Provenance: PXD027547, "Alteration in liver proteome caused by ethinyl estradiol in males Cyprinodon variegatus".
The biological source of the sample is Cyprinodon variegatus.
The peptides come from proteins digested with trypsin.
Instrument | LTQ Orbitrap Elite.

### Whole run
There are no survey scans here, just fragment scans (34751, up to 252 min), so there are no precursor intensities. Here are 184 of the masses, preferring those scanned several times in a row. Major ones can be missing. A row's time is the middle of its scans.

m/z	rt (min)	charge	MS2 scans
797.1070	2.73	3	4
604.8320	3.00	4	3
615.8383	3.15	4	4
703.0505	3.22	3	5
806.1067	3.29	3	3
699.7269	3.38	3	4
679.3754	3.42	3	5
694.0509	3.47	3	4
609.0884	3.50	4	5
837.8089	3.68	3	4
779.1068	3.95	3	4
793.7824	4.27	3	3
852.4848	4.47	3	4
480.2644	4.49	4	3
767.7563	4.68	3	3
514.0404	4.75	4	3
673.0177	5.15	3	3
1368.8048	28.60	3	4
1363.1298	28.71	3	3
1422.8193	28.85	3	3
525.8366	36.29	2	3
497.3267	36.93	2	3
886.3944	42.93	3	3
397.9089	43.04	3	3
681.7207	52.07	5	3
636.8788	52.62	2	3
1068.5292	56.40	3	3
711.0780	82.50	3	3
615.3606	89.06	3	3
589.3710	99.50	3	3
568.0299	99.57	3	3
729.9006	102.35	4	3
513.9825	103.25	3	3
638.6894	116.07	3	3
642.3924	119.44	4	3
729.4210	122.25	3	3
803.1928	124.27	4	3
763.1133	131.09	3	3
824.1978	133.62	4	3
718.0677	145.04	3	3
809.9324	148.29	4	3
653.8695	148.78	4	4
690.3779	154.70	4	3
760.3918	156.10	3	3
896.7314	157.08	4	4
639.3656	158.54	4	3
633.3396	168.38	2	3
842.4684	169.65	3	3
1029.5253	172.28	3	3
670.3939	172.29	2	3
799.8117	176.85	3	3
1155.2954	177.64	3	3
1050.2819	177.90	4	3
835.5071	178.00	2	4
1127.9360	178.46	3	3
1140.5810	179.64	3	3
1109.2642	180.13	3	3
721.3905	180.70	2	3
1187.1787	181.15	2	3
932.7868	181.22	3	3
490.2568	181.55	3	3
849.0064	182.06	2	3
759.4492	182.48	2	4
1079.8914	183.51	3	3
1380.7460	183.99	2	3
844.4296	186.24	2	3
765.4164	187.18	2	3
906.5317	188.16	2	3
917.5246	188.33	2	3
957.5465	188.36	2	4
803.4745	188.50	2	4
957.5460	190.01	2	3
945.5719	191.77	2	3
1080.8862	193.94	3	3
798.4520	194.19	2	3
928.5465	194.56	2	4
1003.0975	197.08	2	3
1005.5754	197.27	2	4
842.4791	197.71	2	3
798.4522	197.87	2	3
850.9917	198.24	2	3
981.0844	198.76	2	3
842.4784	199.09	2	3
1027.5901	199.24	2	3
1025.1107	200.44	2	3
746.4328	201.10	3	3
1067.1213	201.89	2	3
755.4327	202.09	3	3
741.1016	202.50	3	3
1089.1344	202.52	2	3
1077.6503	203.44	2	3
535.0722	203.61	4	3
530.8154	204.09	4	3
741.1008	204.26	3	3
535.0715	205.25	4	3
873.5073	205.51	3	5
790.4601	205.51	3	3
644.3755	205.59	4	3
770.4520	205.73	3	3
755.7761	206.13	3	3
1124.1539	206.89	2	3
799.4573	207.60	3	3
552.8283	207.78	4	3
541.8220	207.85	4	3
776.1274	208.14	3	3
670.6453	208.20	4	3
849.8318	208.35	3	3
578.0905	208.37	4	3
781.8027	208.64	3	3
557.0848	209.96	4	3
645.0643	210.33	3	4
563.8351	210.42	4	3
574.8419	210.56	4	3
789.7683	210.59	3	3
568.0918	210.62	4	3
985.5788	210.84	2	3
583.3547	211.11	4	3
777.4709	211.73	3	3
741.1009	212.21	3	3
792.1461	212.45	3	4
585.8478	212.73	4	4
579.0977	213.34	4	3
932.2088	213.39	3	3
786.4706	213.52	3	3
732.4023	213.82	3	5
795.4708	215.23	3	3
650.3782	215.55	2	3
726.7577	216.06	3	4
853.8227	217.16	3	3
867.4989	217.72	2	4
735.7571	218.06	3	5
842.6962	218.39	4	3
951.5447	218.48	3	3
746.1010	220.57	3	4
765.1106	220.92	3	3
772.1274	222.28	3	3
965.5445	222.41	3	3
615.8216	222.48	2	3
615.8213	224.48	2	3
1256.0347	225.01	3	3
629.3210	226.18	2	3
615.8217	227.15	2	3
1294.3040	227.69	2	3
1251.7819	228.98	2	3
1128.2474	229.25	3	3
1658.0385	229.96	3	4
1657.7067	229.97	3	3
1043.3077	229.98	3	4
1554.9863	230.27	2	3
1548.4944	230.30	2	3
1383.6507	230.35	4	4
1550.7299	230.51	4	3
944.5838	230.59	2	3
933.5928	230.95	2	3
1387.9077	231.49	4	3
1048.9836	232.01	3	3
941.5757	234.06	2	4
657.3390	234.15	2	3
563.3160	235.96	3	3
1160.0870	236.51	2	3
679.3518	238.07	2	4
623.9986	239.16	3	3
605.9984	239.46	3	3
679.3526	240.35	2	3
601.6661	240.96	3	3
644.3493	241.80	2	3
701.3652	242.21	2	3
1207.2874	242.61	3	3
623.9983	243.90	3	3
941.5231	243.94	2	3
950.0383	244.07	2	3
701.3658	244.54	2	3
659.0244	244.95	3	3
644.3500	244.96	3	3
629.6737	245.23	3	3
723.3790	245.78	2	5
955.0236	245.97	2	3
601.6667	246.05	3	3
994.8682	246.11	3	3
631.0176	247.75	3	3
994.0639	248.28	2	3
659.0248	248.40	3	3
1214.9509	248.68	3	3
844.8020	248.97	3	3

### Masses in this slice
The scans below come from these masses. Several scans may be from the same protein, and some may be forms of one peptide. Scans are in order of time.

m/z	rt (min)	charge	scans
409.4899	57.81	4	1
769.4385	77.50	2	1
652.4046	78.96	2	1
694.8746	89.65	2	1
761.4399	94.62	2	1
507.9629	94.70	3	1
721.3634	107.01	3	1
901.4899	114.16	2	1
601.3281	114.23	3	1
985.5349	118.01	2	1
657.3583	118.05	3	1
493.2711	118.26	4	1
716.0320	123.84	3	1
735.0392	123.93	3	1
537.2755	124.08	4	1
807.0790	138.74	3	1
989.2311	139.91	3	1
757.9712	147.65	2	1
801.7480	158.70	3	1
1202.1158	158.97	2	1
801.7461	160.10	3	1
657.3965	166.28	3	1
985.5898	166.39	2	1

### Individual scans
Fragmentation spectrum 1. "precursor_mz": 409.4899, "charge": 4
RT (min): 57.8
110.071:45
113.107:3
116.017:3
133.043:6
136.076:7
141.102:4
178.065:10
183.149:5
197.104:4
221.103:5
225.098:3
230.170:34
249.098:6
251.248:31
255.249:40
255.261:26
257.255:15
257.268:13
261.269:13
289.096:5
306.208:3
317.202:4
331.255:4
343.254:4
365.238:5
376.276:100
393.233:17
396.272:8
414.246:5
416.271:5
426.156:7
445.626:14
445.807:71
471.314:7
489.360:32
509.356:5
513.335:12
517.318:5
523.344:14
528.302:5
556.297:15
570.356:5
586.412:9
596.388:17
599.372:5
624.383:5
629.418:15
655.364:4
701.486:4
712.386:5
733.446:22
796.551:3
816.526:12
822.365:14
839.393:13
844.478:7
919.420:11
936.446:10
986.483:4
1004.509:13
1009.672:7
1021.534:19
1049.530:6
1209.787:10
Best match: C(cam)QHSLGRPLPLK(tmt) 99%
Protein: phosphoenolpyruvate carboxykinase (GTP) (A0A3Q2FEZ2)
What each peak is: 376.276 -> y1 | 489.360 -> y2 | 586.412 -> y3 | 796.551 -> y5 | 1009.672 -> y7 | 1209.787 -> y9 | 289.096 -> b2 | 426.156 -> b3 | 839.393 -> b7 | 936.446 -> b8 | 1049.530 -> b9 | 596.388 -> y9-H2O^2 | 822.365 -> b7-NH3 | 919.420 -> b8-NH3 | 133.043 -> a1 | 1021.534 -> a9 | 414.246 -> internal-SLGR | 110.071 -> immonium H | 230.170 -> tag ion

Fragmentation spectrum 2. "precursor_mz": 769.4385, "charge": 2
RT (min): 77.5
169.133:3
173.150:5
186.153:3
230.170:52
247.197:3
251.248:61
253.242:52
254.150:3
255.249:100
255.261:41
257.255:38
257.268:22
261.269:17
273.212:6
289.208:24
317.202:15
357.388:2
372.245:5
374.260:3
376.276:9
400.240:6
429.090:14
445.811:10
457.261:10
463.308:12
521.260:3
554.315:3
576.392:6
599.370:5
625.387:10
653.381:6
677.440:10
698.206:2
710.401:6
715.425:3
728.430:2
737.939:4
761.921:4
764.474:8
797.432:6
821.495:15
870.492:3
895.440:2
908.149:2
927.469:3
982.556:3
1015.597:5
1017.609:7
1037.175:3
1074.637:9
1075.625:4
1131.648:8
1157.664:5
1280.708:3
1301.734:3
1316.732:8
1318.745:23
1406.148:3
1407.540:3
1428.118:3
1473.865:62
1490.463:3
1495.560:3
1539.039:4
Best match: (tmt)-SM(ox)GPVGSTLSK(tmt) 99%
Protein: phosphoenolpyruvate carboxykinase (GTP) (A0A3Q2FEZ2)
What each peak is: 376.276 -> y1 | 463.308 -> y2 | 576.392 -> y3 | 677.440 -> y4 | 764.474 -> y5 | 821.495 -> y6 | 1017.609 -> y8 | 1074.637 -> y9 | 317.202 -> b1 | 521.260 -> b3 | 400.240 -> b2-CH4SO | 457.261 -> b3-CH4SO | 554.315 -> b4-CH4SO | 653.381 -> b5-CH4SO | 710.401 -> b6-CH4SO | 797.432 -> b7-CH4SO | 289.208 -> a1 | 230.170 -> tag ion

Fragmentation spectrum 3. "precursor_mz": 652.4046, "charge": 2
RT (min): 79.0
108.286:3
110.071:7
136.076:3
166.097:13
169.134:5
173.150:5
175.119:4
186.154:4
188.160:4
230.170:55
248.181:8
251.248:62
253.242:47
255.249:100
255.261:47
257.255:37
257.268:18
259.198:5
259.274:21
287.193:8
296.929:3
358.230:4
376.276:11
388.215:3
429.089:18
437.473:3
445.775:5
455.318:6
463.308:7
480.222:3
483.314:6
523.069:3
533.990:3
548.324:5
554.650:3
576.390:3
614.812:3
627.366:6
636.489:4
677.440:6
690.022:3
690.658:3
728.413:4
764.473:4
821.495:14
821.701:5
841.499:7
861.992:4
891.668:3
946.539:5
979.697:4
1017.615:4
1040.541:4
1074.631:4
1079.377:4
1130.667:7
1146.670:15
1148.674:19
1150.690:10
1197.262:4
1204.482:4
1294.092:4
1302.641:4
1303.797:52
Against scan 2, the neutral mass is about 234.07 Da lighter. Shared peaks include that scan's y1, y2, y3, y4, y5, y6 and y8. Shifted by that mass: that scan's b3 to 287.193 (b1 here).
Best match: (tmt)-GPVGSTLSK(tmt) 90%
Protein: phosphoenolpyruvate carboxykinase (GTP) (A0A3Q2FEZ2)
What each peak is: 376.276 -> y1 | 463.308 -> y2 | 576.390 -> y3 | 677.440 -> y4 | 764.473 -> y5 | 821.495 -> y6 | 1017.615 -> y8 | 287.193 -> b1 | 483.314 -> b3 | 627.366 -> b5 | 728.413 -> b6 | 841.499 -> b7 | 259.198 -> a1 | 455.318 -> a3 | 1303.797 -> prec | 230.170 -> tag ion

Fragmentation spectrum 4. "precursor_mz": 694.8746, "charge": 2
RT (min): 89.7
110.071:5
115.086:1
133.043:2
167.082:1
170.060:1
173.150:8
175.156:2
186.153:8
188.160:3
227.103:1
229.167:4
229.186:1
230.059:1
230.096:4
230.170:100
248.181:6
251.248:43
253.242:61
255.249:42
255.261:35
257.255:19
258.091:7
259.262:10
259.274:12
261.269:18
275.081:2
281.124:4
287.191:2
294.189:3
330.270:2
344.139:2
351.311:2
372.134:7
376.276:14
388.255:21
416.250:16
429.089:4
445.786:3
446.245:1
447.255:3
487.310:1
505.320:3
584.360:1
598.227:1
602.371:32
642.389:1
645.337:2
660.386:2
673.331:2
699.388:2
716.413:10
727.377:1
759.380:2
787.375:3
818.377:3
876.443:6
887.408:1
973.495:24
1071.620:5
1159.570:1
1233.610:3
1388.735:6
Best match: (tmt)-WPC(cam)NPEK(tmt) 99%
Protein: phosphoenolpyruvate carboxykinase (GTP) (A0A3Q2FEZ2)
What each peak is: 376.276 -> y1 | 505.320 -> y2 | 602.371 -> y3 | 716.413 -> y4 | 876.443 -> y5 | 973.495 -> y6 | 416.250 -> b1 | 673.331 -> b3 | 787.375 -> b4 | 487.310 -> y2-H2O | 584.360 -> y3-H2O | 699.388 -> y4-NH3 | 388.255 -> a1 | 645.337 -> a3 | 759.380 -> a4 | 1388.735 -> prec | 372.134 -> internal-PC(cam)N | 598.227 -> internal-PC(cam)NPE | 133.043 -> immonium C(cam) | 230.170 -> tag ion

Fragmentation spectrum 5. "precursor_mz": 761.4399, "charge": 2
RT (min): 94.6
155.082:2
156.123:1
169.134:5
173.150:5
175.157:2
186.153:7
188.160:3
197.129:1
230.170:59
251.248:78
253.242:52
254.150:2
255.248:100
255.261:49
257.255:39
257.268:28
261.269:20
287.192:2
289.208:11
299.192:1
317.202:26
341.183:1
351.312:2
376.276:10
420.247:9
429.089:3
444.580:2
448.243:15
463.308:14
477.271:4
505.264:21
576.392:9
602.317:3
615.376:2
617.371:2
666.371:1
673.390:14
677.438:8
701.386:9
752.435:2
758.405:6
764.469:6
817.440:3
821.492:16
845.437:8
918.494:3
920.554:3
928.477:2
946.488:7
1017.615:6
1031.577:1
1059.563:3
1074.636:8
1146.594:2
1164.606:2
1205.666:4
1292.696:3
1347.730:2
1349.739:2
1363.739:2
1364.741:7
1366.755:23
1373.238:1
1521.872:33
Relative to scan 2, the neutral mass is about 16.00 Da lighter. Recurring here: that scan's y1, y2, y3, y4, y5, y6, y8 and y9. Moved by the same mass: that scan's b3 to 505.264.
Best match: (tmt)-SMGPVGSTLSK(tmt) 99%
Protein: phosphoenolpyruvate carboxykinase (GTP) (A0A3Q2FEZ2)
What each peak is: 376.276 -> y1 | 463.308 -> y2 | 576.392 -> y3 | 677.438 -> y4 | 764.469 -> y5 | 821.492 -> y6 | 920.554 -> y7 | 1017.615 -> y8 | 1074.636 -> y9 | 1205.666 -> y10 | 317.202 -> b1 | 448.243 -> b2 | 505.264 -> b3 | 602.317 -> b4 | 701.386 -> b5 | 758.405 -> b6 | 845.437 -> b7 | 946.488 -> b8 | 1059.563 -> b9 | 1146.594 -> b10 | 928.477 -> b8-H2O | 289.208 -> a1 | 420.247 -> a2 | 477.271 -> a3 | 673.390 -> a5 | 817.440 -> a7 | 918.494 -> a8 | 1031.577 -> a9 | 752.435 -> prec-H2O^2 | 1521.872 -> prec | 254.150 -> internal-GPV | 341.183 -> internal-PVGS | 230.170 -> tag ion

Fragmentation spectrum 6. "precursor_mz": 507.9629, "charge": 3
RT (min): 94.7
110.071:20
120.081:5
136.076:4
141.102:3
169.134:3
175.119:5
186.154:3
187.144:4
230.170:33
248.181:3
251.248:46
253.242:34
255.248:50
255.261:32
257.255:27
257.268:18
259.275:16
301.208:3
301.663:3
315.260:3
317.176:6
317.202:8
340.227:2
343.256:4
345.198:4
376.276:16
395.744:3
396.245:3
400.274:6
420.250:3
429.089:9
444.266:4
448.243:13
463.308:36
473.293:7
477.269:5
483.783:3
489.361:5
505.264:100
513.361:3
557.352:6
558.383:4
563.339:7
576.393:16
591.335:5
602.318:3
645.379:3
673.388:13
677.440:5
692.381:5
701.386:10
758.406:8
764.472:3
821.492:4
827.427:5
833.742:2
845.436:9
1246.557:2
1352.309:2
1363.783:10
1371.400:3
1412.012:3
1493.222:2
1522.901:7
The same neutral mass as scan 5, in a different charge state and at about the same time. Recurring here: that scan's b6, b7, y1, y2, y3, y4, y5 and y6.
Best match: (tmt)-SMGPVGSTLSK(tmt) 99%
Protein: phosphoenolpyruvate carboxykinase (GTP) (A0A3Q2FEZ2)
What each peak is: 376.276 -> y1 | 463.308 -> y2 | 576.393 -> y3 | 677.440 -> y4 | 764.472 -> y5 | 821.492 -> y6 | 317.202 -> b1 | 448.243 -> b2 | 505.264 -> b3 | 602.318 -> b4 | 701.386 -> b5 | 758.406 -> b6 | 845.436 -> b7 | 558.383 -> y3-H2O | 827.427 -> b7-H2O | 420.250 -> a2 | 477.269 -> a3 | 673.388 -> a5 | 230.170 -> tag ion

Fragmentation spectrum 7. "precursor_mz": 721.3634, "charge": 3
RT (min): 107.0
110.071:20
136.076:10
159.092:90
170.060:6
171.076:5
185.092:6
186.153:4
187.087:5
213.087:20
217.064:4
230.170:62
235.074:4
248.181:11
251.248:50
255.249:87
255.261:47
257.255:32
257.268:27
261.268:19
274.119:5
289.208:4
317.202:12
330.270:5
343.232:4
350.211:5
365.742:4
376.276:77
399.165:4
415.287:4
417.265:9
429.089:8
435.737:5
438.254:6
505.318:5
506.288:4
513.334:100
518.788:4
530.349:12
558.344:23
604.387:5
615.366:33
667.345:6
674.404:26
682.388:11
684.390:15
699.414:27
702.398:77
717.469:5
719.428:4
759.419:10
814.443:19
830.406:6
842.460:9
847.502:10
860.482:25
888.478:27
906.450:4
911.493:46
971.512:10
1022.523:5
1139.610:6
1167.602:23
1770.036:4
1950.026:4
Best match: (tmt)-SQLGSWM(ox)SEPDWHK(tmt) 99%
Protein: phosphoenolpyruvate carboxykinase (GTP) (A0A3Q2FEZ2)
What each peak is: 376.276 -> y1 | 513.334 -> y2 | 699.414 -> y3 | 350.211 -> y3^2 | 814.443 -> y4 | 911.493 -> y5 | 317.202 -> b1 | 558.344 -> b3 | 615.366 -> b4 | 702.398 -> b5 | 888.478 -> b6 | 682.388 -> y3-NH3 | 1022.523 -> y6-H2O | 684.390 -> b5-H2O | 971.512 -> b7-CH4SO | 289.208 -> a1 | 417.265 -> a2 | 530.349 -> a3 | 674.404 -> a5 | 860.482 -> a6 | 185.092 -> internal-PD-CO | 213.087 -> internal-PD | 217.064 -> internal-M(ox)S-H2O | 235.074 -> internal-M(ox)S | 274.119 -> internal-SW | 399.165 -> internal-PDW | 110.071 -> immonium H | 159.092 -> immonium W | 230.170 -> tag ion

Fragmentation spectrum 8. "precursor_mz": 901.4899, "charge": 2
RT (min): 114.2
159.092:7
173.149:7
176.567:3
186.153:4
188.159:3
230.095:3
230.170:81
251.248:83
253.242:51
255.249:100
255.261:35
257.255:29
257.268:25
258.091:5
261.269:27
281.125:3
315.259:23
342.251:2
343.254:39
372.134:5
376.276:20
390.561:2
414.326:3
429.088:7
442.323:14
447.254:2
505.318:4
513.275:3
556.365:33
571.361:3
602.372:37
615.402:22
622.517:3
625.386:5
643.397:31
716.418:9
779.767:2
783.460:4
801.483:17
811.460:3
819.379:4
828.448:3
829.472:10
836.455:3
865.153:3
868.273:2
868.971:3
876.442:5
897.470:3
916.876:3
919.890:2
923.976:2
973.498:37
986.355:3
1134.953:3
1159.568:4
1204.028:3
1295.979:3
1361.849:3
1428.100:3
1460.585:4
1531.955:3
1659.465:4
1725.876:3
Against scan 4, this peptide measures about 413.23 Da heavier. The peaks in common include that scan's y1, y2, y3, y4, y5 and y6. Moved by the same mass: scan 4's b1 to 829.472 (b5 here).
Best match: (tmt)-LVNSWPC(cam)NPEK(tmt) 99%
Protein: phosphoenolpyruvate carboxykinase (GTP) (A0A3Q2FEZ2)
What each peak is: 376.276 -> y1 | 505.318 -> y2 | 602.372 -> y3 | 716.418 -> y4 | 876.442 -> y5 | 973.498 -> y6 | 1159.568 -> y7 | 343.254 -> b1 | 442.323 -> b2 | 556.365 -> b3 | 643.397 -> b4 | 829.472 -> b5 | 625.386 -> b4-H2O | 811.460 -> b5-H2O | 315.259 -> a1 | 414.326 -> a2 | 615.402 -> a4 | 801.483 -> a5 | 372.134 -> internal-PC(cam)N | 159.092 -> immonium W | 230.170 -> tag ion

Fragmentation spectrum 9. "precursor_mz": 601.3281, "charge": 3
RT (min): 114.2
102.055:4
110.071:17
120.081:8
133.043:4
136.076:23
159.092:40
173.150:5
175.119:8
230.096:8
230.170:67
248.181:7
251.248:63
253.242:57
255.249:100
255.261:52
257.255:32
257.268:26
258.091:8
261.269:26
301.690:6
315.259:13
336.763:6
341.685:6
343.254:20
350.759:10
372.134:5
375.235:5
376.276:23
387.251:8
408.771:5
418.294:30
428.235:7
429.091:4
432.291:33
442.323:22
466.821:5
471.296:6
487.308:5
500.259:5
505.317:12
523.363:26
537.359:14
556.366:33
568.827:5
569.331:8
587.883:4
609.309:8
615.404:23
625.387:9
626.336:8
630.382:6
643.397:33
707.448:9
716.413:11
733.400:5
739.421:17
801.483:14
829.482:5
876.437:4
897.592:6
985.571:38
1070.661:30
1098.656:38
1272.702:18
The same neutral mass as scan 8, in a different charge state and at about the same time. Recurring here: that scan's b2, b3, b4, b5, y1, y2, y4 and y5.
Best match: (tmt)-LVNSWPC(cam)NPEK(tmt) 99%
Protein: phosphoenolpyruvate carboxykinase (GTP) (A0A3Q2FEZ2)
What each peak is: 376.276 -> y1 | 505.317 -> y2 | 301.690 -> y3^2 | 716.413 -> y4 | 876.437 -> y5 | 343.254 -> b1 | 442.323 -> b2 | 556.366 -> b3 | 643.397 -> b4 | 829.482 -> b5 | 487.308 -> y2-H2O | 625.387 -> b4-H2O | 315.259 -> a1 | 615.404 -> a4 | 801.483 -> a5 | 372.134 -> internal-PC(cam)N | 102.055 -> immonium E | 133.043 -> immonium C(cam) | 159.092 -> immonium W | 230.170 -> tag ion

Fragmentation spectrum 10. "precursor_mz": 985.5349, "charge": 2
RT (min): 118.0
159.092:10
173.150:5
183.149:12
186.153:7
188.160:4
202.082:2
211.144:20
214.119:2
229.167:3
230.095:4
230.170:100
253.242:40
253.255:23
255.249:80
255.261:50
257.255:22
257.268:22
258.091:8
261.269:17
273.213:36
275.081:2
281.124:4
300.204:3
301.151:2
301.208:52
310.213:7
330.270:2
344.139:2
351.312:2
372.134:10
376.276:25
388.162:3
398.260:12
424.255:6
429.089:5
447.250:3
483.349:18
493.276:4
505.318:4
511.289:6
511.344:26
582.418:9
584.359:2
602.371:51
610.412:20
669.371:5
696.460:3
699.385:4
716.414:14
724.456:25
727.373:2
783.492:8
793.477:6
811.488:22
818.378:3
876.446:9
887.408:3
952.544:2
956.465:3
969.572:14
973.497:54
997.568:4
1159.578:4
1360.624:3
Against scan 8, the neutral mass is about 168.09 Da heavier. Recurring here: that scan's y1, y2, y3, y4, y5, y6 and y7. Shifted by that mass: scan 8's b1 to 511.344 (b3 here), b2 to 610.412 (b4 here), b3 to 724.456 (b5 here), b4 to 811.488 (b6 here), b5 to 997.568 (b7 here).
Best match: (tmt)-APLVNSWPC(cam)NPEK(tmt) 99%
Protein: phosphoenolpyruvate carboxykinase (GTP) (A0A3Q2FEZ2)
What each peak is: 376.276 -> y1 | 505.318 -> y2 | 602.371 -> y3 | 716.414 -> y4 | 876.446 -> y5 | 973.497 -> y6 | 1159.578 -> y7 | 301.208 -> b1 | 398.260 -> b2 | 511.344 -> b3 | 610.412 -> b4 | 724.456 -> b5 | 811.488 -> b6 | 997.568 -> b7 | 584.359 -> y3-H2O | 699.385 -> y4-NH3 | 956.465 -> y6-NH3 | 793.477 -> b6-H2O | 273.213 -> a1 | 483.349 -> a3 | 582.418 -> a4 | 696.460 -> a5 | 783.492 -> a6 | 969.572 -> a7 | 183.149 -> internal-PL-CO | 202.082 -> internal-NS | 211.144 -> internal-PL | 214.119 -> internal-VN | 230.095 -> internal-PC(cam)-CO | 258.091 -> internal-PC(cam) | 275.081 -> internal-C(cam)N | 301.151 -> internal-VNS | 310.213 -> internal-PLV | 372.134 -> internal-PC(cam)N | 388.162 -> internal-NSW | 424.255 -> internal-PLVN | 511.289 -> internal-PLVNS | 159.092 -> immonium W | 230.170 -> tag ion

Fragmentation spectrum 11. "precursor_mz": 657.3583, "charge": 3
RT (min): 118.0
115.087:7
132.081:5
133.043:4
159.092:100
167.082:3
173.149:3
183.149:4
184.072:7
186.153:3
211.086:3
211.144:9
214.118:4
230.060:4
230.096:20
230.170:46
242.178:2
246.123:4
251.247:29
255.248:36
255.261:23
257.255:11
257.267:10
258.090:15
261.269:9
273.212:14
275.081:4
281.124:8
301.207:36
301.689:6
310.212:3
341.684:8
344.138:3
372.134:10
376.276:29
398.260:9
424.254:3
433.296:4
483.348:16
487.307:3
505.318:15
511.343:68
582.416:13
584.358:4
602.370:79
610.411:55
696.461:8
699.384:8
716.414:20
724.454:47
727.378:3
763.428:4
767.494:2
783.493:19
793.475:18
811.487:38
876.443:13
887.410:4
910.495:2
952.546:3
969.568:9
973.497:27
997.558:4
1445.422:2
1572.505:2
The same neutral mass as scan 10, in a different charge state and at about the same time. The peaks in common include that scan's b6, b7, y1, y2, y3, y4, y5 and y6.
Best match: (tmt)-APLVNSWPC(cam)NPEK(tmt) 99%
Protein: phosphoenolpyruvate carboxykinase (GTP) (A0A3Q2FEZ2)
What each peak is: 376.276 -> y1 | 505.318 -> y2 | 602.370 -> y3 | 301.689 -> y3^2 | 716.414 -> y4 | 876.443 -> y5 | 973.497 -> y6 | 301.207 -> b1 | 398.260 -> b2 | 511.343 -> b3 | 610.411 -> b4 | 724.454 -> b5 | 811.487 -> b6 | 997.558 -> b7 | 487.307 -> y2-H2O | 584.358 -> y3-H2O | 699.384 -> y4-NH3 | 793.475 -> b6-H2O | 273.212 -> a1 | 483.348 -> a3 | 582.416 -> a4 | 696.461 -> a5 | 783.493 -> a6 | 969.568 -> a7 | 183.149 -> internal-PL-CO | 211.144 -> internal-PL | 214.118 -> internal-VN | 230.096 -> internal-PC(cam)-CO | 258.090 -> internal-PC(cam) | 275.081 -> internal-C(cam)N | 310.212 -> internal-PLV | 372.134 -> internal-PC(cam)N | 424.254 -> internal-PLVN | 133.043 -> immonium C(cam) | 159.092 -> immonium W | 230.170 -> tag ion

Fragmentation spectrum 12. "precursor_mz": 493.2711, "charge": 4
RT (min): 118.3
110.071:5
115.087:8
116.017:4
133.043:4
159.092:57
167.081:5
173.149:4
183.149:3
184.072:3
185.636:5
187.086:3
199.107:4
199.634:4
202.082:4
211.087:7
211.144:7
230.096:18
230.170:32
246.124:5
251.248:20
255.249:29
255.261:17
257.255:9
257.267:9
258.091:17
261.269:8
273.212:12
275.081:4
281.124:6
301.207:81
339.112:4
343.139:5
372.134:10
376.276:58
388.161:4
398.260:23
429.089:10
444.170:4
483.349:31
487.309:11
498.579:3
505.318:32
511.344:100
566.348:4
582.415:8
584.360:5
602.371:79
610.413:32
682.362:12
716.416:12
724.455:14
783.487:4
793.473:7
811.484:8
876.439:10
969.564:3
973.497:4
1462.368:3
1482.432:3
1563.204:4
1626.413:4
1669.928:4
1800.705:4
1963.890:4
Same neutral mass as scan 10, in a different charge state and at about the same time. Recurring here: that scan's b5, b6, y1, y2, y3, y4, y5 and y6.
Best match: (tmt)-APLVNSWPC(cam)NPEK(tmt) 99%
Protein: phosphoenolpyruvate carboxykinase (GTP) (A0A3Q2FEZ2)
What each peak is: 376.276 -> y1 | 505.318 -> y2 | 602.371 -> y3 | 716.416 -> y4 | 876.439 -> y5 | 973.497 -> y6 | 301.207 -> b1 | 398.260 -> b2 | 511.344 -> b3 | 610.413 -> b4 | 724.455 -> b5 | 811.484 -> b6 | 487.309 -> y2-H2O | 584.360 -> y3-H2O | 793.473 -> b6-H2O | 273.212 -> a1 | 483.349 -> a3 | 582.415 -> a4 | 783.487 -> a6 | 183.149 -> internal-PL-CO | 184.072 -> internal-NS-H2O | 202.082 -> internal-NS | 211.144 -> internal-PL | 230.096 -> internal-PC(cam)-CO | 258.091 -> internal-PC(cam) | 275.081 -> internal-C(cam)N | 372.134 -> internal-PC(cam)N | 388.161 -> internal-NSW | 444.170 -> internal-WPC(cam) | 133.043 -> immonium C(cam) | 159.092 -> immonium W | 230.170 -> tag ion

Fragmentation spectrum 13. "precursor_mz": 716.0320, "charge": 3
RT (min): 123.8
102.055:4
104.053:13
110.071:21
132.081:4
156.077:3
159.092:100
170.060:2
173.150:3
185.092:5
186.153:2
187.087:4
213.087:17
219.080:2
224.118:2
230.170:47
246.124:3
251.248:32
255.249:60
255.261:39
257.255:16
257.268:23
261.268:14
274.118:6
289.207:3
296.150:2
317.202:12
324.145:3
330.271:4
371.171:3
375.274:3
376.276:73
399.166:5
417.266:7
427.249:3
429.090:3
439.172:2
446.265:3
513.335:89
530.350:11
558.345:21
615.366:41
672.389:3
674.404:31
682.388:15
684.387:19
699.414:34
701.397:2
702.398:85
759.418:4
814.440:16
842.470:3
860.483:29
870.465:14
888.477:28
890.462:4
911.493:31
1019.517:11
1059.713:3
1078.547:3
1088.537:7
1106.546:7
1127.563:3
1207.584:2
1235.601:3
Compared with scan 7, this peptide measures about 15.99 Da lighter. The peaks in common include scan 7's b4, b5, b6, y1, y2, y3, y4 and y5.
Best match: (tmt)-SQLGSWMSEPDWHK(tmt) 99%
Protein: phosphoenolpyruvate carboxykinase (GTP) (A0A3Q2FEZ2)
What each peak is: 376.276 -> y1 | 513.335 -> y2 | 699.414 -> y3 | 814.440 -> y4 | 911.493 -> y5 | 1127.563 -> y7 | 317.202 -> b1 | 558.345 -> b3 | 615.366 -> b4 | 702.398 -> b5 | 888.477 -> b6 | 1019.517 -> b7 | 1106.546 -> b8 | 1235.601 -> b9 | 682.388 -> y3-NH3 | 427.249 -> b2-H2O | 684.387 -> b5-H2O | 870.465 -> b6-H2O | 1088.537 -> b8-H2O | 289.207 -> a1 | 417.266 -> a2 | 530.350 -> a3 | 674.404 -> a5 | 860.483 -> a6 | 185.092 -> internal-PD-CO | 213.087 -> internal-PD | 219.080 -> internal-MS | 246.124 -> internal-SW-CO | 274.118 -> internal-SW | 296.150 -> internal-WH-CO | 324.145 -> internal-WH | 399.166 -> internal-PDW | 439.172 -> internal-DWH | 102.055 -> immonium E | 104.053 -> immonium M | 110.071 -> immonium H | 159.092 -> immonium W | 230.170 -> tag ion

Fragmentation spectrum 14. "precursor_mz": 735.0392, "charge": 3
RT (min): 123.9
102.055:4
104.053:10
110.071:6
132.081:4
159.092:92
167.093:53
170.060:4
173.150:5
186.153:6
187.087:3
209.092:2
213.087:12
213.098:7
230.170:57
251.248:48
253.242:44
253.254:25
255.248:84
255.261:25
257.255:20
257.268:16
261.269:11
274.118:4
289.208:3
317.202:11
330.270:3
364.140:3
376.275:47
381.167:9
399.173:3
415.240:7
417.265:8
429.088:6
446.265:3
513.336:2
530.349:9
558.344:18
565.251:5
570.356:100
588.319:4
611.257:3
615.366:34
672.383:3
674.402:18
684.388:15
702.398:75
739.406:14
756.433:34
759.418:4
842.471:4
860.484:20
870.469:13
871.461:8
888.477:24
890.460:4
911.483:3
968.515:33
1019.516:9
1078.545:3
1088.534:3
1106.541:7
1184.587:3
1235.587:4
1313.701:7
Compared with scan 13, the neutral mass is about 57.02 Da heavier. The peaks in common include scan 13's b3, b4, b5, b6, b7, b8, b9 and y1. Shifted by that mass: scan 13's y2 to 570.356, y3 to 756.433, y4 to 871.461, y5 to 968.515, y7 to 1184.587.
Best match: (tmt)-SQLGSWMSEPDWH(cam)K(tmt) 75%
Protein: phosphoenolpyruvate carboxykinase (GTP) (A0A3Q2FEZ2), if the peptide is right
What each peak is: 376.275 -> y1 | 570.356 -> y2 | 756.433 -> y3 | 871.461 -> y4 | 968.515 -> y5 | 1184.587 -> y7 | 317.202 -> b1 | 558.344 -> b3 | 615.366 -> b4 | 702.398 -> b5 | 888.477 -> b6 | 1019.516 -> b7 | 1106.541 -> b8 | 1235.587 -> b9 | 739.406 -> y3-NH3 | 684.388 -> b5-H2O | 870.469 -> b6-H2O | 1088.534 -> b8-H2O | 289.208 -> a1 | 417.265 -> a2 | 530.349 -> a3 | 674.402 -> a5 | 860.484 -> a6 | 213.087 -> internal-PD | 274.118 -> internal-SW | 381.167 -> internal-WH(cam) | 102.055 -> immonium E | 104.053 -> immonium M | 110.071 -> immonium H | 159.092 -> immonium W | 230.170 -> tag ion

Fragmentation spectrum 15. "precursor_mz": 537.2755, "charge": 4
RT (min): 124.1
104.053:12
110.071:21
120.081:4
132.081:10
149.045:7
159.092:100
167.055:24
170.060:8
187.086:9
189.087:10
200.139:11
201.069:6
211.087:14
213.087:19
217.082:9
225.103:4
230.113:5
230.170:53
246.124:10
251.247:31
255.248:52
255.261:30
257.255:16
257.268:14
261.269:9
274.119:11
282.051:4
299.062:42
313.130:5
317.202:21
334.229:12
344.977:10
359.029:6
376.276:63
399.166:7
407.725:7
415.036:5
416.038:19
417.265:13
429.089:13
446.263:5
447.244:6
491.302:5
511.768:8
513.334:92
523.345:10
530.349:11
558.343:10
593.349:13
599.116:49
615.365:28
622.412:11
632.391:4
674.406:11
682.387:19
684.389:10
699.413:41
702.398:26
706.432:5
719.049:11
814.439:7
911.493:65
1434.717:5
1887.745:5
The same neutral mass as scan 13, at another charge and at about the same time. Recurring here: scan 13's b3, b4, b5, y1, y2, y3, y4 and y5.
Best match: (tmt)-SQLGSWMSEPDWHK(tmt) 99%
Protein: phosphoenolpyruvate carboxykinase (GTP) (A0A3Q2FEZ2)
What each peak is: 376.276 -> y1 | 513.334 -> y2 | 699.413 -> y3 | 814.439 -> y4 | 407.725 -> y4^2 | 911.493 -> y5 | 317.202 -> b1 | 558.343 -> b3 | 615.365 -> b4 | 702.398 -> b5 | 682.387 -> y3-NH3 | 447.244 -> y5-H2O^2 | 511.768 -> y6-H2O^2 | 684.389 -> b5-H2O | 417.265 -> a2 | 530.349 -> a3 | 674.406 -> a5 | 189.087 -> internal-SE-CO | 213.087 -> internal-PD | 217.082 -> internal-SE | 246.124 -> internal-SW-CO | 274.119 -> internal-SW | 399.166 -> internal-PDW | 104.053 -> immonium M | 110.071 -> immonium H | 159.092 -> immonium W | 230.170 -> tag ion

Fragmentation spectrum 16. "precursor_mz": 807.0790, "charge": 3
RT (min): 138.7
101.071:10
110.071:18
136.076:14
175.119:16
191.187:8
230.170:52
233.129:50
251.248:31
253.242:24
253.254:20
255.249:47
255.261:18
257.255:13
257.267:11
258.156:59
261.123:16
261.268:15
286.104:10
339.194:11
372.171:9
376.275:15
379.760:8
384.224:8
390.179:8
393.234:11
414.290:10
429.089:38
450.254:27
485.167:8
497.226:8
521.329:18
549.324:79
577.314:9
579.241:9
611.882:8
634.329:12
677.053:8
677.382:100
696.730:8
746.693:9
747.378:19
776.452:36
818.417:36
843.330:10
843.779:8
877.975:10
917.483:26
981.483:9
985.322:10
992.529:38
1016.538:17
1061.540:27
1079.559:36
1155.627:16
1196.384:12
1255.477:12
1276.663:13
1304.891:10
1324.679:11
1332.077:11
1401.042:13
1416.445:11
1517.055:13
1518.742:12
Best match: (tmt)-YGVQVTDSPYVVASM(ox)GIMTR 98%
Protein: phosphoenolpyruvate carboxykinase (GTP) (A0A3Q2FEZ2)
What each peak is: 175.119 -> y1 | 577.314 -> y5 | 981.483 -> y9 | 393.234 -> b1 | 450.254 -> b2 | 549.324 -> b3 | 677.382 -> b4 | 776.452 -> b5 | 992.529 -> b7 | 1079.559 -> b8 | 258.156 -> y2-H2O | 390.179 -> y3-NH3 | 747.378 -> y7-CH4SO | 818.417 -> y8-CH4SO | 917.483 -> y9-CH4SO | 1061.540 -> b8-H2O | 521.329 -> a3 | 384.224 -> internal-GVQV | 101.071 -> immonium Q | 136.076 -> immonium Y | 230.170 -> tag ion

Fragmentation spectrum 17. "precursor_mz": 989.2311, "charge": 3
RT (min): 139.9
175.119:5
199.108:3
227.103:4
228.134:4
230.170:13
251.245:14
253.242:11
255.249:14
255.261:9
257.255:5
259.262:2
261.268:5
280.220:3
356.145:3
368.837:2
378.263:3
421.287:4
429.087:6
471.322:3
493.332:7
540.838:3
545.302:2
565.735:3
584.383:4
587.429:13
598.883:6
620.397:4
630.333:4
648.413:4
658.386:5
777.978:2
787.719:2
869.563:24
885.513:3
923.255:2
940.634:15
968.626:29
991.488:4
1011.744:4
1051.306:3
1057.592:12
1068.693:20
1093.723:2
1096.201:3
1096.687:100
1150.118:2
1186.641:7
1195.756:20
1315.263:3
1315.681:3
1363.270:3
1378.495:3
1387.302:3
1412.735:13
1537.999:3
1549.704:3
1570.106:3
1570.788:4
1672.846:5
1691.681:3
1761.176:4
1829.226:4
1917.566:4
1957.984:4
Best match: (tmt)-K(tmt)PANVQVVTGTPEETANILAGLER 99%
Protein: phosphoenolpyruvate carboxykinase (GTP) (A0A3Q2FEZ2)
What each peak is: 175.119 -> y1 | 545.302 -> y5 | 658.386 -> y6 | 885.513 -> y8 | 1057.592 -> y10 | 1186.641 -> y11 | 1315.681 -> y12 | 1412.735 -> y13 | 587.429 -> b1 | 378.263 -> b3^2 | 869.563 -> b4 | 968.626 -> b5 | 1096.687 -> b6 | 1195.756 -> b7 | 940.634 -> a5 | 1068.693 -> a6 | 199.108 -> internal-TP | 227.103 -> internal-PE | 228.134 -> internal-VQ | 356.145 -> internal-PEE | 230.170 -> tag ion

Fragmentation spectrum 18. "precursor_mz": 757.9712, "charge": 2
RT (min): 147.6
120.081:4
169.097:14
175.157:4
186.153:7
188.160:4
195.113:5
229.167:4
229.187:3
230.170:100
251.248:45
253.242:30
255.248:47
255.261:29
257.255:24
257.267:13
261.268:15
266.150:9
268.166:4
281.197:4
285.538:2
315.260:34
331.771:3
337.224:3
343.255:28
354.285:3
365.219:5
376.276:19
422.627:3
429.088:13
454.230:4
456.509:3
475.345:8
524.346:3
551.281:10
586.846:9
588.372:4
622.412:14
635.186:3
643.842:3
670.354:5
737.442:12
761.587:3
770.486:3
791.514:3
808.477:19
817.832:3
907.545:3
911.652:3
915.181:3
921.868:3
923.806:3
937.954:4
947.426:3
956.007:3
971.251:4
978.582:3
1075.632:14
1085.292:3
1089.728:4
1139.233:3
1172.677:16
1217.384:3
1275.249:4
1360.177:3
Best match: (tmt)-LPPAVADFVK(tmt) 99%
Protein: phosphoenolpyruvate carboxykinase (GTP) (A0A3Q2FEZ2)
What each peak is: 376.276 -> y1 | 475.345 -> y2 | 622.412 -> y3 | 737.442 -> y4 | 808.477 -> y5 | 907.545 -> y6 | 978.582 -> y7 | 1075.632 -> y8 | 1172.677 -> y9 | 586.846 -> y9^2 | 343.255 -> b1 | 315.260 -> a1 | 266.150 -> internal-PPA | 268.166 -> internal-PAV | 365.219 -> internal-PPAV | 454.230 -> internal-PAVAD | 551.281 -> internal-PPAVAD | 120.081 -> immonium F | 230.170 -> tag ion

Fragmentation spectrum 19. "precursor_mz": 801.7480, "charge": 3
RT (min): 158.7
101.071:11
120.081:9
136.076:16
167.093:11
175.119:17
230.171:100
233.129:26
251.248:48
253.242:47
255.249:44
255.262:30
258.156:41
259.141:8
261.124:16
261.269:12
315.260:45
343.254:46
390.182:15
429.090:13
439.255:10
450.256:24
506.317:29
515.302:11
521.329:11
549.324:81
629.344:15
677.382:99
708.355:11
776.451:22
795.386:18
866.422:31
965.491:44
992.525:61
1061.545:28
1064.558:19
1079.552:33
Against scan 16, the neutral mass is about 15.99 Da lighter. The peaks in common include scan 16's b2, b3, b4, b5, b7, b8 and y1. Moved by the same mass: that scan's y9 to 965.491.
Best match: (tmt)-YGVQVTDSPYVVASMGIMTR 99%
Protein: phosphoenolpyruvate carboxykinase (GTP) (A0A3Q2FEZ2)
What each peak is: 175.119 -> y1 | 708.355 -> y6 | 795.386 -> y7 | 866.422 -> y8 | 965.491 -> y9 | 1064.558 -> y10 | 450.256 -> b2 | 549.324 -> b3 | 677.382 -> b4 | 776.451 -> b5 | 992.525 -> b7 | 1079.552 -> b8 | 258.156 -> y2-H2O | 259.141 -> y2-NH3 | 390.182 -> y3-NH3 | 1061.545 -> b8-H2O | 521.329 -> a3 | 233.129 -> internal-PY-CO | 261.124 -> internal-PY | 101.071 -> immonium Q | 136.076 -> immonium Y | 230.171 -> tag ion

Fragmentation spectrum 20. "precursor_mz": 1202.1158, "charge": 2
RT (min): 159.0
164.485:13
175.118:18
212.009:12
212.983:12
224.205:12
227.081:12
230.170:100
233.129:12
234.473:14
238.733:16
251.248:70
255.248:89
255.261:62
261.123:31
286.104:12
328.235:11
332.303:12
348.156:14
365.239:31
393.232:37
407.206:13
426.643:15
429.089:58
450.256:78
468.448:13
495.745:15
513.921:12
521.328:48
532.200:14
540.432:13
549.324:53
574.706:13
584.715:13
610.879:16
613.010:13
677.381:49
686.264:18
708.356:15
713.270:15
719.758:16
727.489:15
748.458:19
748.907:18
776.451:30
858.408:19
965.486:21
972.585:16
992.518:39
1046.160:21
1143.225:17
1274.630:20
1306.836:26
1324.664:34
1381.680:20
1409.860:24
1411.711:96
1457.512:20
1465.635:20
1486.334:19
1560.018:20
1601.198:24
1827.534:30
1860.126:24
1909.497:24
The same neutral mass as scan 19, in a different charge state and at about the same time. The peaks in common include that scan's b2, b3, b4, b5, b7, y1, y6 and y9.
Best match: (tmt)-YGVQVTDSPYVVASMGIMTR 99%
Protein: phosphoenolpyruvate carboxykinase (GTP) (A0A3Q2FEZ2)
What each peak is: 175.118 -> y1 | 407.206 -> y3 | 708.356 -> y6 | 965.486 -> y9 | 1324.664 -> y12 | 1411.711 -> y13 | 393.232 -> b1 | 450.256 -> b2 | 549.324 -> b3 | 677.381 -> b4 | 776.451 -> b5 | 992.518 -> b7 | 365.239 -> a1 | 521.328 -> a3 | 748.458 -> a5 | 348.156 -> internal-SPY | 230.170 -> tag ion

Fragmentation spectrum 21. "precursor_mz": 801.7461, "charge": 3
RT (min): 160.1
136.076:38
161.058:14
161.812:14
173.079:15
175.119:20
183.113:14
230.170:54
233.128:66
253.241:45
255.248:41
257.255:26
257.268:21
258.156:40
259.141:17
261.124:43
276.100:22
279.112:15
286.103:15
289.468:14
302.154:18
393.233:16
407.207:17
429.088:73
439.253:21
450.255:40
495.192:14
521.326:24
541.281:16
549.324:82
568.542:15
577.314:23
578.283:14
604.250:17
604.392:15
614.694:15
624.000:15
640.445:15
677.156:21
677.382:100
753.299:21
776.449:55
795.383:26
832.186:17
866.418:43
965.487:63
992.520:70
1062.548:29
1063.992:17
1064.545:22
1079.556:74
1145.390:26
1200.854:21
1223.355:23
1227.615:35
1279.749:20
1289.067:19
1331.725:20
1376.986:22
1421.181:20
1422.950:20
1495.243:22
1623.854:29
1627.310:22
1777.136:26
Same neutral mass as scan 20, in a different charge state. Recurring here: scan 20's b2, b3, b4, b5, b7, y1, y3 and y9.
Best match: (tmt)-YGVQVTDSPYVVASMGIMTR 99%
Protein: phosphoenolpyruvate carboxykinase (GTP) (A0A3Q2FEZ2)
What each peak is: 175.119 -> y1 | 407.207 -> y3 | 577.314 -> y5 | 795.383 -> y7 | 866.418 -> y8 | 965.487 -> y9 | 1064.545 -> y10 | 1227.615 -> y11 | 393.233 -> b1 | 450.255 -> b2 | 549.324 -> b3 | 677.382 -> b4 | 776.449 -> b5 | 992.520 -> b7 | 1079.556 -> b8 | 258.156 -> y2-H2O | 259.141 -> y2-NH3 | 521.326 -> a3 | 233.128 -> internal-PY-CO | 261.124 -> internal-PY | 276.100 -> internal-SMG | 302.154 -> internal-MGI | 136.076 -> immonium Y | 230.170 -> tag ion

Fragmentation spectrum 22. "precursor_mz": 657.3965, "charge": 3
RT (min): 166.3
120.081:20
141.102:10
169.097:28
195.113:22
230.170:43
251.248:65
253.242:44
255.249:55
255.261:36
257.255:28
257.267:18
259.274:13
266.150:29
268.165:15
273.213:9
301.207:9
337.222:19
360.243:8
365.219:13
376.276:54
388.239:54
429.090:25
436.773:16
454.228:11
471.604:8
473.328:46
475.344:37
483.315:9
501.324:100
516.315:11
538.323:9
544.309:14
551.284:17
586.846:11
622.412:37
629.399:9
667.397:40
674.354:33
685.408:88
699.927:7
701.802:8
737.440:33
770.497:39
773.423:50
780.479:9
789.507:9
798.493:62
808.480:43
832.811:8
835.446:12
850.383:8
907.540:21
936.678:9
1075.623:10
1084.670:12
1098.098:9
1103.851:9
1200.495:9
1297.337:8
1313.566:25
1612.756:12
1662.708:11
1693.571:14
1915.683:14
Relative to scan 18, this peptide measures about 455.24 Da heavier. Recurring here: scan 18's y1, y2, y3, y4, y5, y6 and y9^2. Shifted by that mass: that scan's b1 to 798.493 (b6 here).
Best match: (tmt)-ASIPSLPPAVADFVK(tmt) 99%
Protein: phosphoenolpyruvate carboxykinase (GTP) (A0A3Q2FEZ2)
What each peak is: 376.276 -> y1 | 475.344 -> y2 | 622.412 -> y3 | 737.440 -> y4 | 808.480 -> y5 | 907.540 -> y6 | 538.323 -> y8^2 | 586.846 -> y9^2 | 301.207 -> b1 | 388.239 -> b2 | 501.324 -> b3 | 685.408 -> b5 | 798.493 -> b6 | 483.315 -> b3-H2O | 667.397 -> b5-H2O | 780.479 -> b6-H2O | 273.213 -> a1 | 360.243 -> a2 | 473.328 -> a3 | 770.497 -> a6 | 141.102 -> internal-PA-CO | 169.097 -> internal-PA | 195.113 -> internal-PP | 266.150 -> internal-PPA | 268.165 -> internal-PAV | 365.219 -> internal-PPAV | 454.228 -> internal-PAVAD | 551.284 -> internal-PPAVAD | 120.081 -> immonium F | 230.170 -> tag ion

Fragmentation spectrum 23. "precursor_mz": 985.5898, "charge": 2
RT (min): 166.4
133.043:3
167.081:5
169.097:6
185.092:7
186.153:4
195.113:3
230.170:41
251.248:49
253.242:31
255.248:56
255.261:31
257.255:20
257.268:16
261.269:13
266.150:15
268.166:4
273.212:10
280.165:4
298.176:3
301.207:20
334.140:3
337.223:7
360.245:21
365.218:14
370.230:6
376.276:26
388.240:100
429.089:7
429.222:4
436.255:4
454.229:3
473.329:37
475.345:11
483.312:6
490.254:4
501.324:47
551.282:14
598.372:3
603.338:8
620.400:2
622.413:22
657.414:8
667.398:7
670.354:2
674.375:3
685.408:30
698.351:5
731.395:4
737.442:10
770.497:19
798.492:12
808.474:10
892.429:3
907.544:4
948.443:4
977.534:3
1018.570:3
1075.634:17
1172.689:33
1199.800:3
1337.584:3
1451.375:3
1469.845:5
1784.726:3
The same neutral mass as scan 22, in a different charge state and at about the same time. Shared peaks include that scan's b5, b6, y1, y2, y3, y4, y5 and y6.
Best match: (tmt)-ASIPSLPPAVADFVK(tmt) 99%
Protein: phosphoenolpyruvate carboxykinase (GTP) (A0A3Q2FEZ2)
What each peak is: 376.276 -> y1 | 475.345 -> y2 | 622.413 -> y3 | 737.442 -> y4 | 808.474 -> y5 | 907.544 -> y6 | 1075.634 -> y8 | 1172.689 -> y9 | 1469.845 -> y12 | 301.207 -> b1 | 388.240 -> b2 | 501.324 -> b3 | 598.372 -> b4 | 685.408 -> b5 | 798.492 -> b6 | 370.230 -> b2-H2O | 483.312 -> b3-H2O | 667.398 -> b5-H2O | 273.212 -> a1 | 360.245 -> a2 | 473.329 -> a3 | 657.414 -> a5 | 770.497 -> a6 | 167.081 -> internal-PS-H2O | 169.097 -> internal-PA | 185.092 -> internal-PS | 195.113 -> internal-PP | 266.150 -> internal-PPA | 268.166 -> internal-PAV | 280.165 -> internal-SIP-H2O | 298.176 -> internal-SIP | 334.140 -> internal-ADF | 365.218 -> internal-PPAV | 436.255 -> internal-PPAVA | 454.229 -> internal-PAVAD | 551.282 -> internal-PPAVAD | 230.170 -> tag ion

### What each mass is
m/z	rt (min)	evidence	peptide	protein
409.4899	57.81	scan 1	C(cam)QHSLGRPLPLK(tmt)	phosphoenolpyruvate carboxykinase (GTP) (A0A3Q2FEZ2)
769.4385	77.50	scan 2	(tmt)-SM(ox)GPVGSTLSK(tmt)	phosphoenolpyruvate carboxykinase (GTP) (A0A3Q2FEZ2)
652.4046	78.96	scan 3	(tmt)-GPVGSTLSK(tmt)	phosphoenolpyruvate carboxykinase (GTP) (A0A3Q2FEZ2)
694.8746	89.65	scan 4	(tmt)-WPC(cam)NPEK(tmt)	phosphoenolpyruvate carboxykinase (GTP) (A0A3Q2FEZ2)
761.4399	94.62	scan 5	(tmt)-SMGPVGSTLSK(tmt)	phosphoenolpyruvate carboxykinase (GTP) (A0A3Q2FEZ2)
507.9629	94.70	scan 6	(tmt)-SMGPVGSTLSK(tmt)	phosphoenolpyruvate carboxykinase (GTP) (A0A3Q2FEZ2)
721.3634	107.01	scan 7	(tmt)-SQLGSWM(ox)SEPDWHK(tmt)	phosphoenolpyruvate carboxykinase (GTP) (A0A3Q2FEZ2)
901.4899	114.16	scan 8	(tmt)-LVNSWPC(cam)NPEK(tmt)	phosphoenolpyruvate carboxykinase (GTP) (A0A3Q2FEZ2)
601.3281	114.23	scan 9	(tmt)-LVNSWPC(cam)NPEK(tmt)	phosphoenolpyruvate carboxykinase (GTP) (A0A3Q2FEZ2)
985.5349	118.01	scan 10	(tmt)-APLVNSWPC(cam)NPEK(tmt)	phosphoenolpyruvate carboxykinase (GTP) (A0A3Q2FEZ2)
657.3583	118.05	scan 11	(tmt)-APLVNSWPC(cam)NPEK(tmt)	phosphoenolpyruvate carboxykinase (GTP) (A0A3Q2FEZ2)
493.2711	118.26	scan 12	(tmt)-APLVNSWPC(cam)NPEK(tmt)	phosphoenolpyruvate carboxykinase (GTP) (A0A3Q2FEZ2)
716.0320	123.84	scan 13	(tmt)-SQLGSWMSEPDWHK(tmt)	phosphoenolpyruvate carboxykinase (GTP) (A0A3Q2FEZ2)
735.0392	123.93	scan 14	(tmt)-SQLGSWMSEPDWH(cam)K(tmt) (uncertain)	phosphoenolpyruvate carboxykinase (GTP) (A0A3Q2FEZ2), if the peptide is right
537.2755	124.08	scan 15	(tmt)-SQLGSWMSEPDWHK(tmt)	phosphoenolpyruvate carboxykinase (GTP) (A0A3Q2FEZ2)
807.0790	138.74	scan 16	(tmt)-YGVQVTDSPYVVASM(ox)GIMTR	phosphoenolpyruvate carboxykinase (GTP) (A0A3Q2FEZ2)
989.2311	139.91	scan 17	(tmt)-K(tmt)PANVQVVTGTPEETANILAGLER	phosphoenolpyruvate carboxykinase (GTP) (A0A3Q2FEZ2)
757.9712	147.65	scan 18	(tmt)-LPPAVADFVK(tmt)	phosphoenolpyruvate carboxykinase (GTP) (A0A3Q2FEZ2)
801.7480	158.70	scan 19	(tmt)-YGVQVTDSPYVVASMGIMTR	phosphoenolpyruvate carboxykinase (GTP) (A0A3Q2FEZ2)
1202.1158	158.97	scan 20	(tmt)-YGVQVTDSPYVVASMGIMTR	phosphoenolpyruvate carboxykinase (GTP) (A0A3Q2FEZ2)
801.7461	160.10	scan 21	(tmt)-YGVQVTDSPYVVASMGIMTR	phosphoenolpyruvate carboxykinase (GTP) (A0A3Q2FEZ2)
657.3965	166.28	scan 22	(tmt)-ASIPSLPPAVADFVK(tmt)	phosphoenolpyruvate carboxykinase (GTP) (A0A3Q2FEZ2)
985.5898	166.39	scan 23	(tmt)-ASIPSLPPAVADFVK(tmt)	phosphoenolpyruvate carboxykinase (GTP) (A0A3Q2FEZ2)

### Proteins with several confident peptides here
- Scans 1, 2, 3, 4, 5, 6, 7, 8, 9, 10, 11, 12, 13, 15, 16, 17, 18, 19, 20, 21, 22 and 23: 11 peptides of phosphoenolpyruvate carboxykinase (GTP) (A0A3Q2FEZ2). These scans cover residues 25-39, 46-69, 119-132, 153-183 and 201-225 of its 635 residues. Scan 14 may belong here too.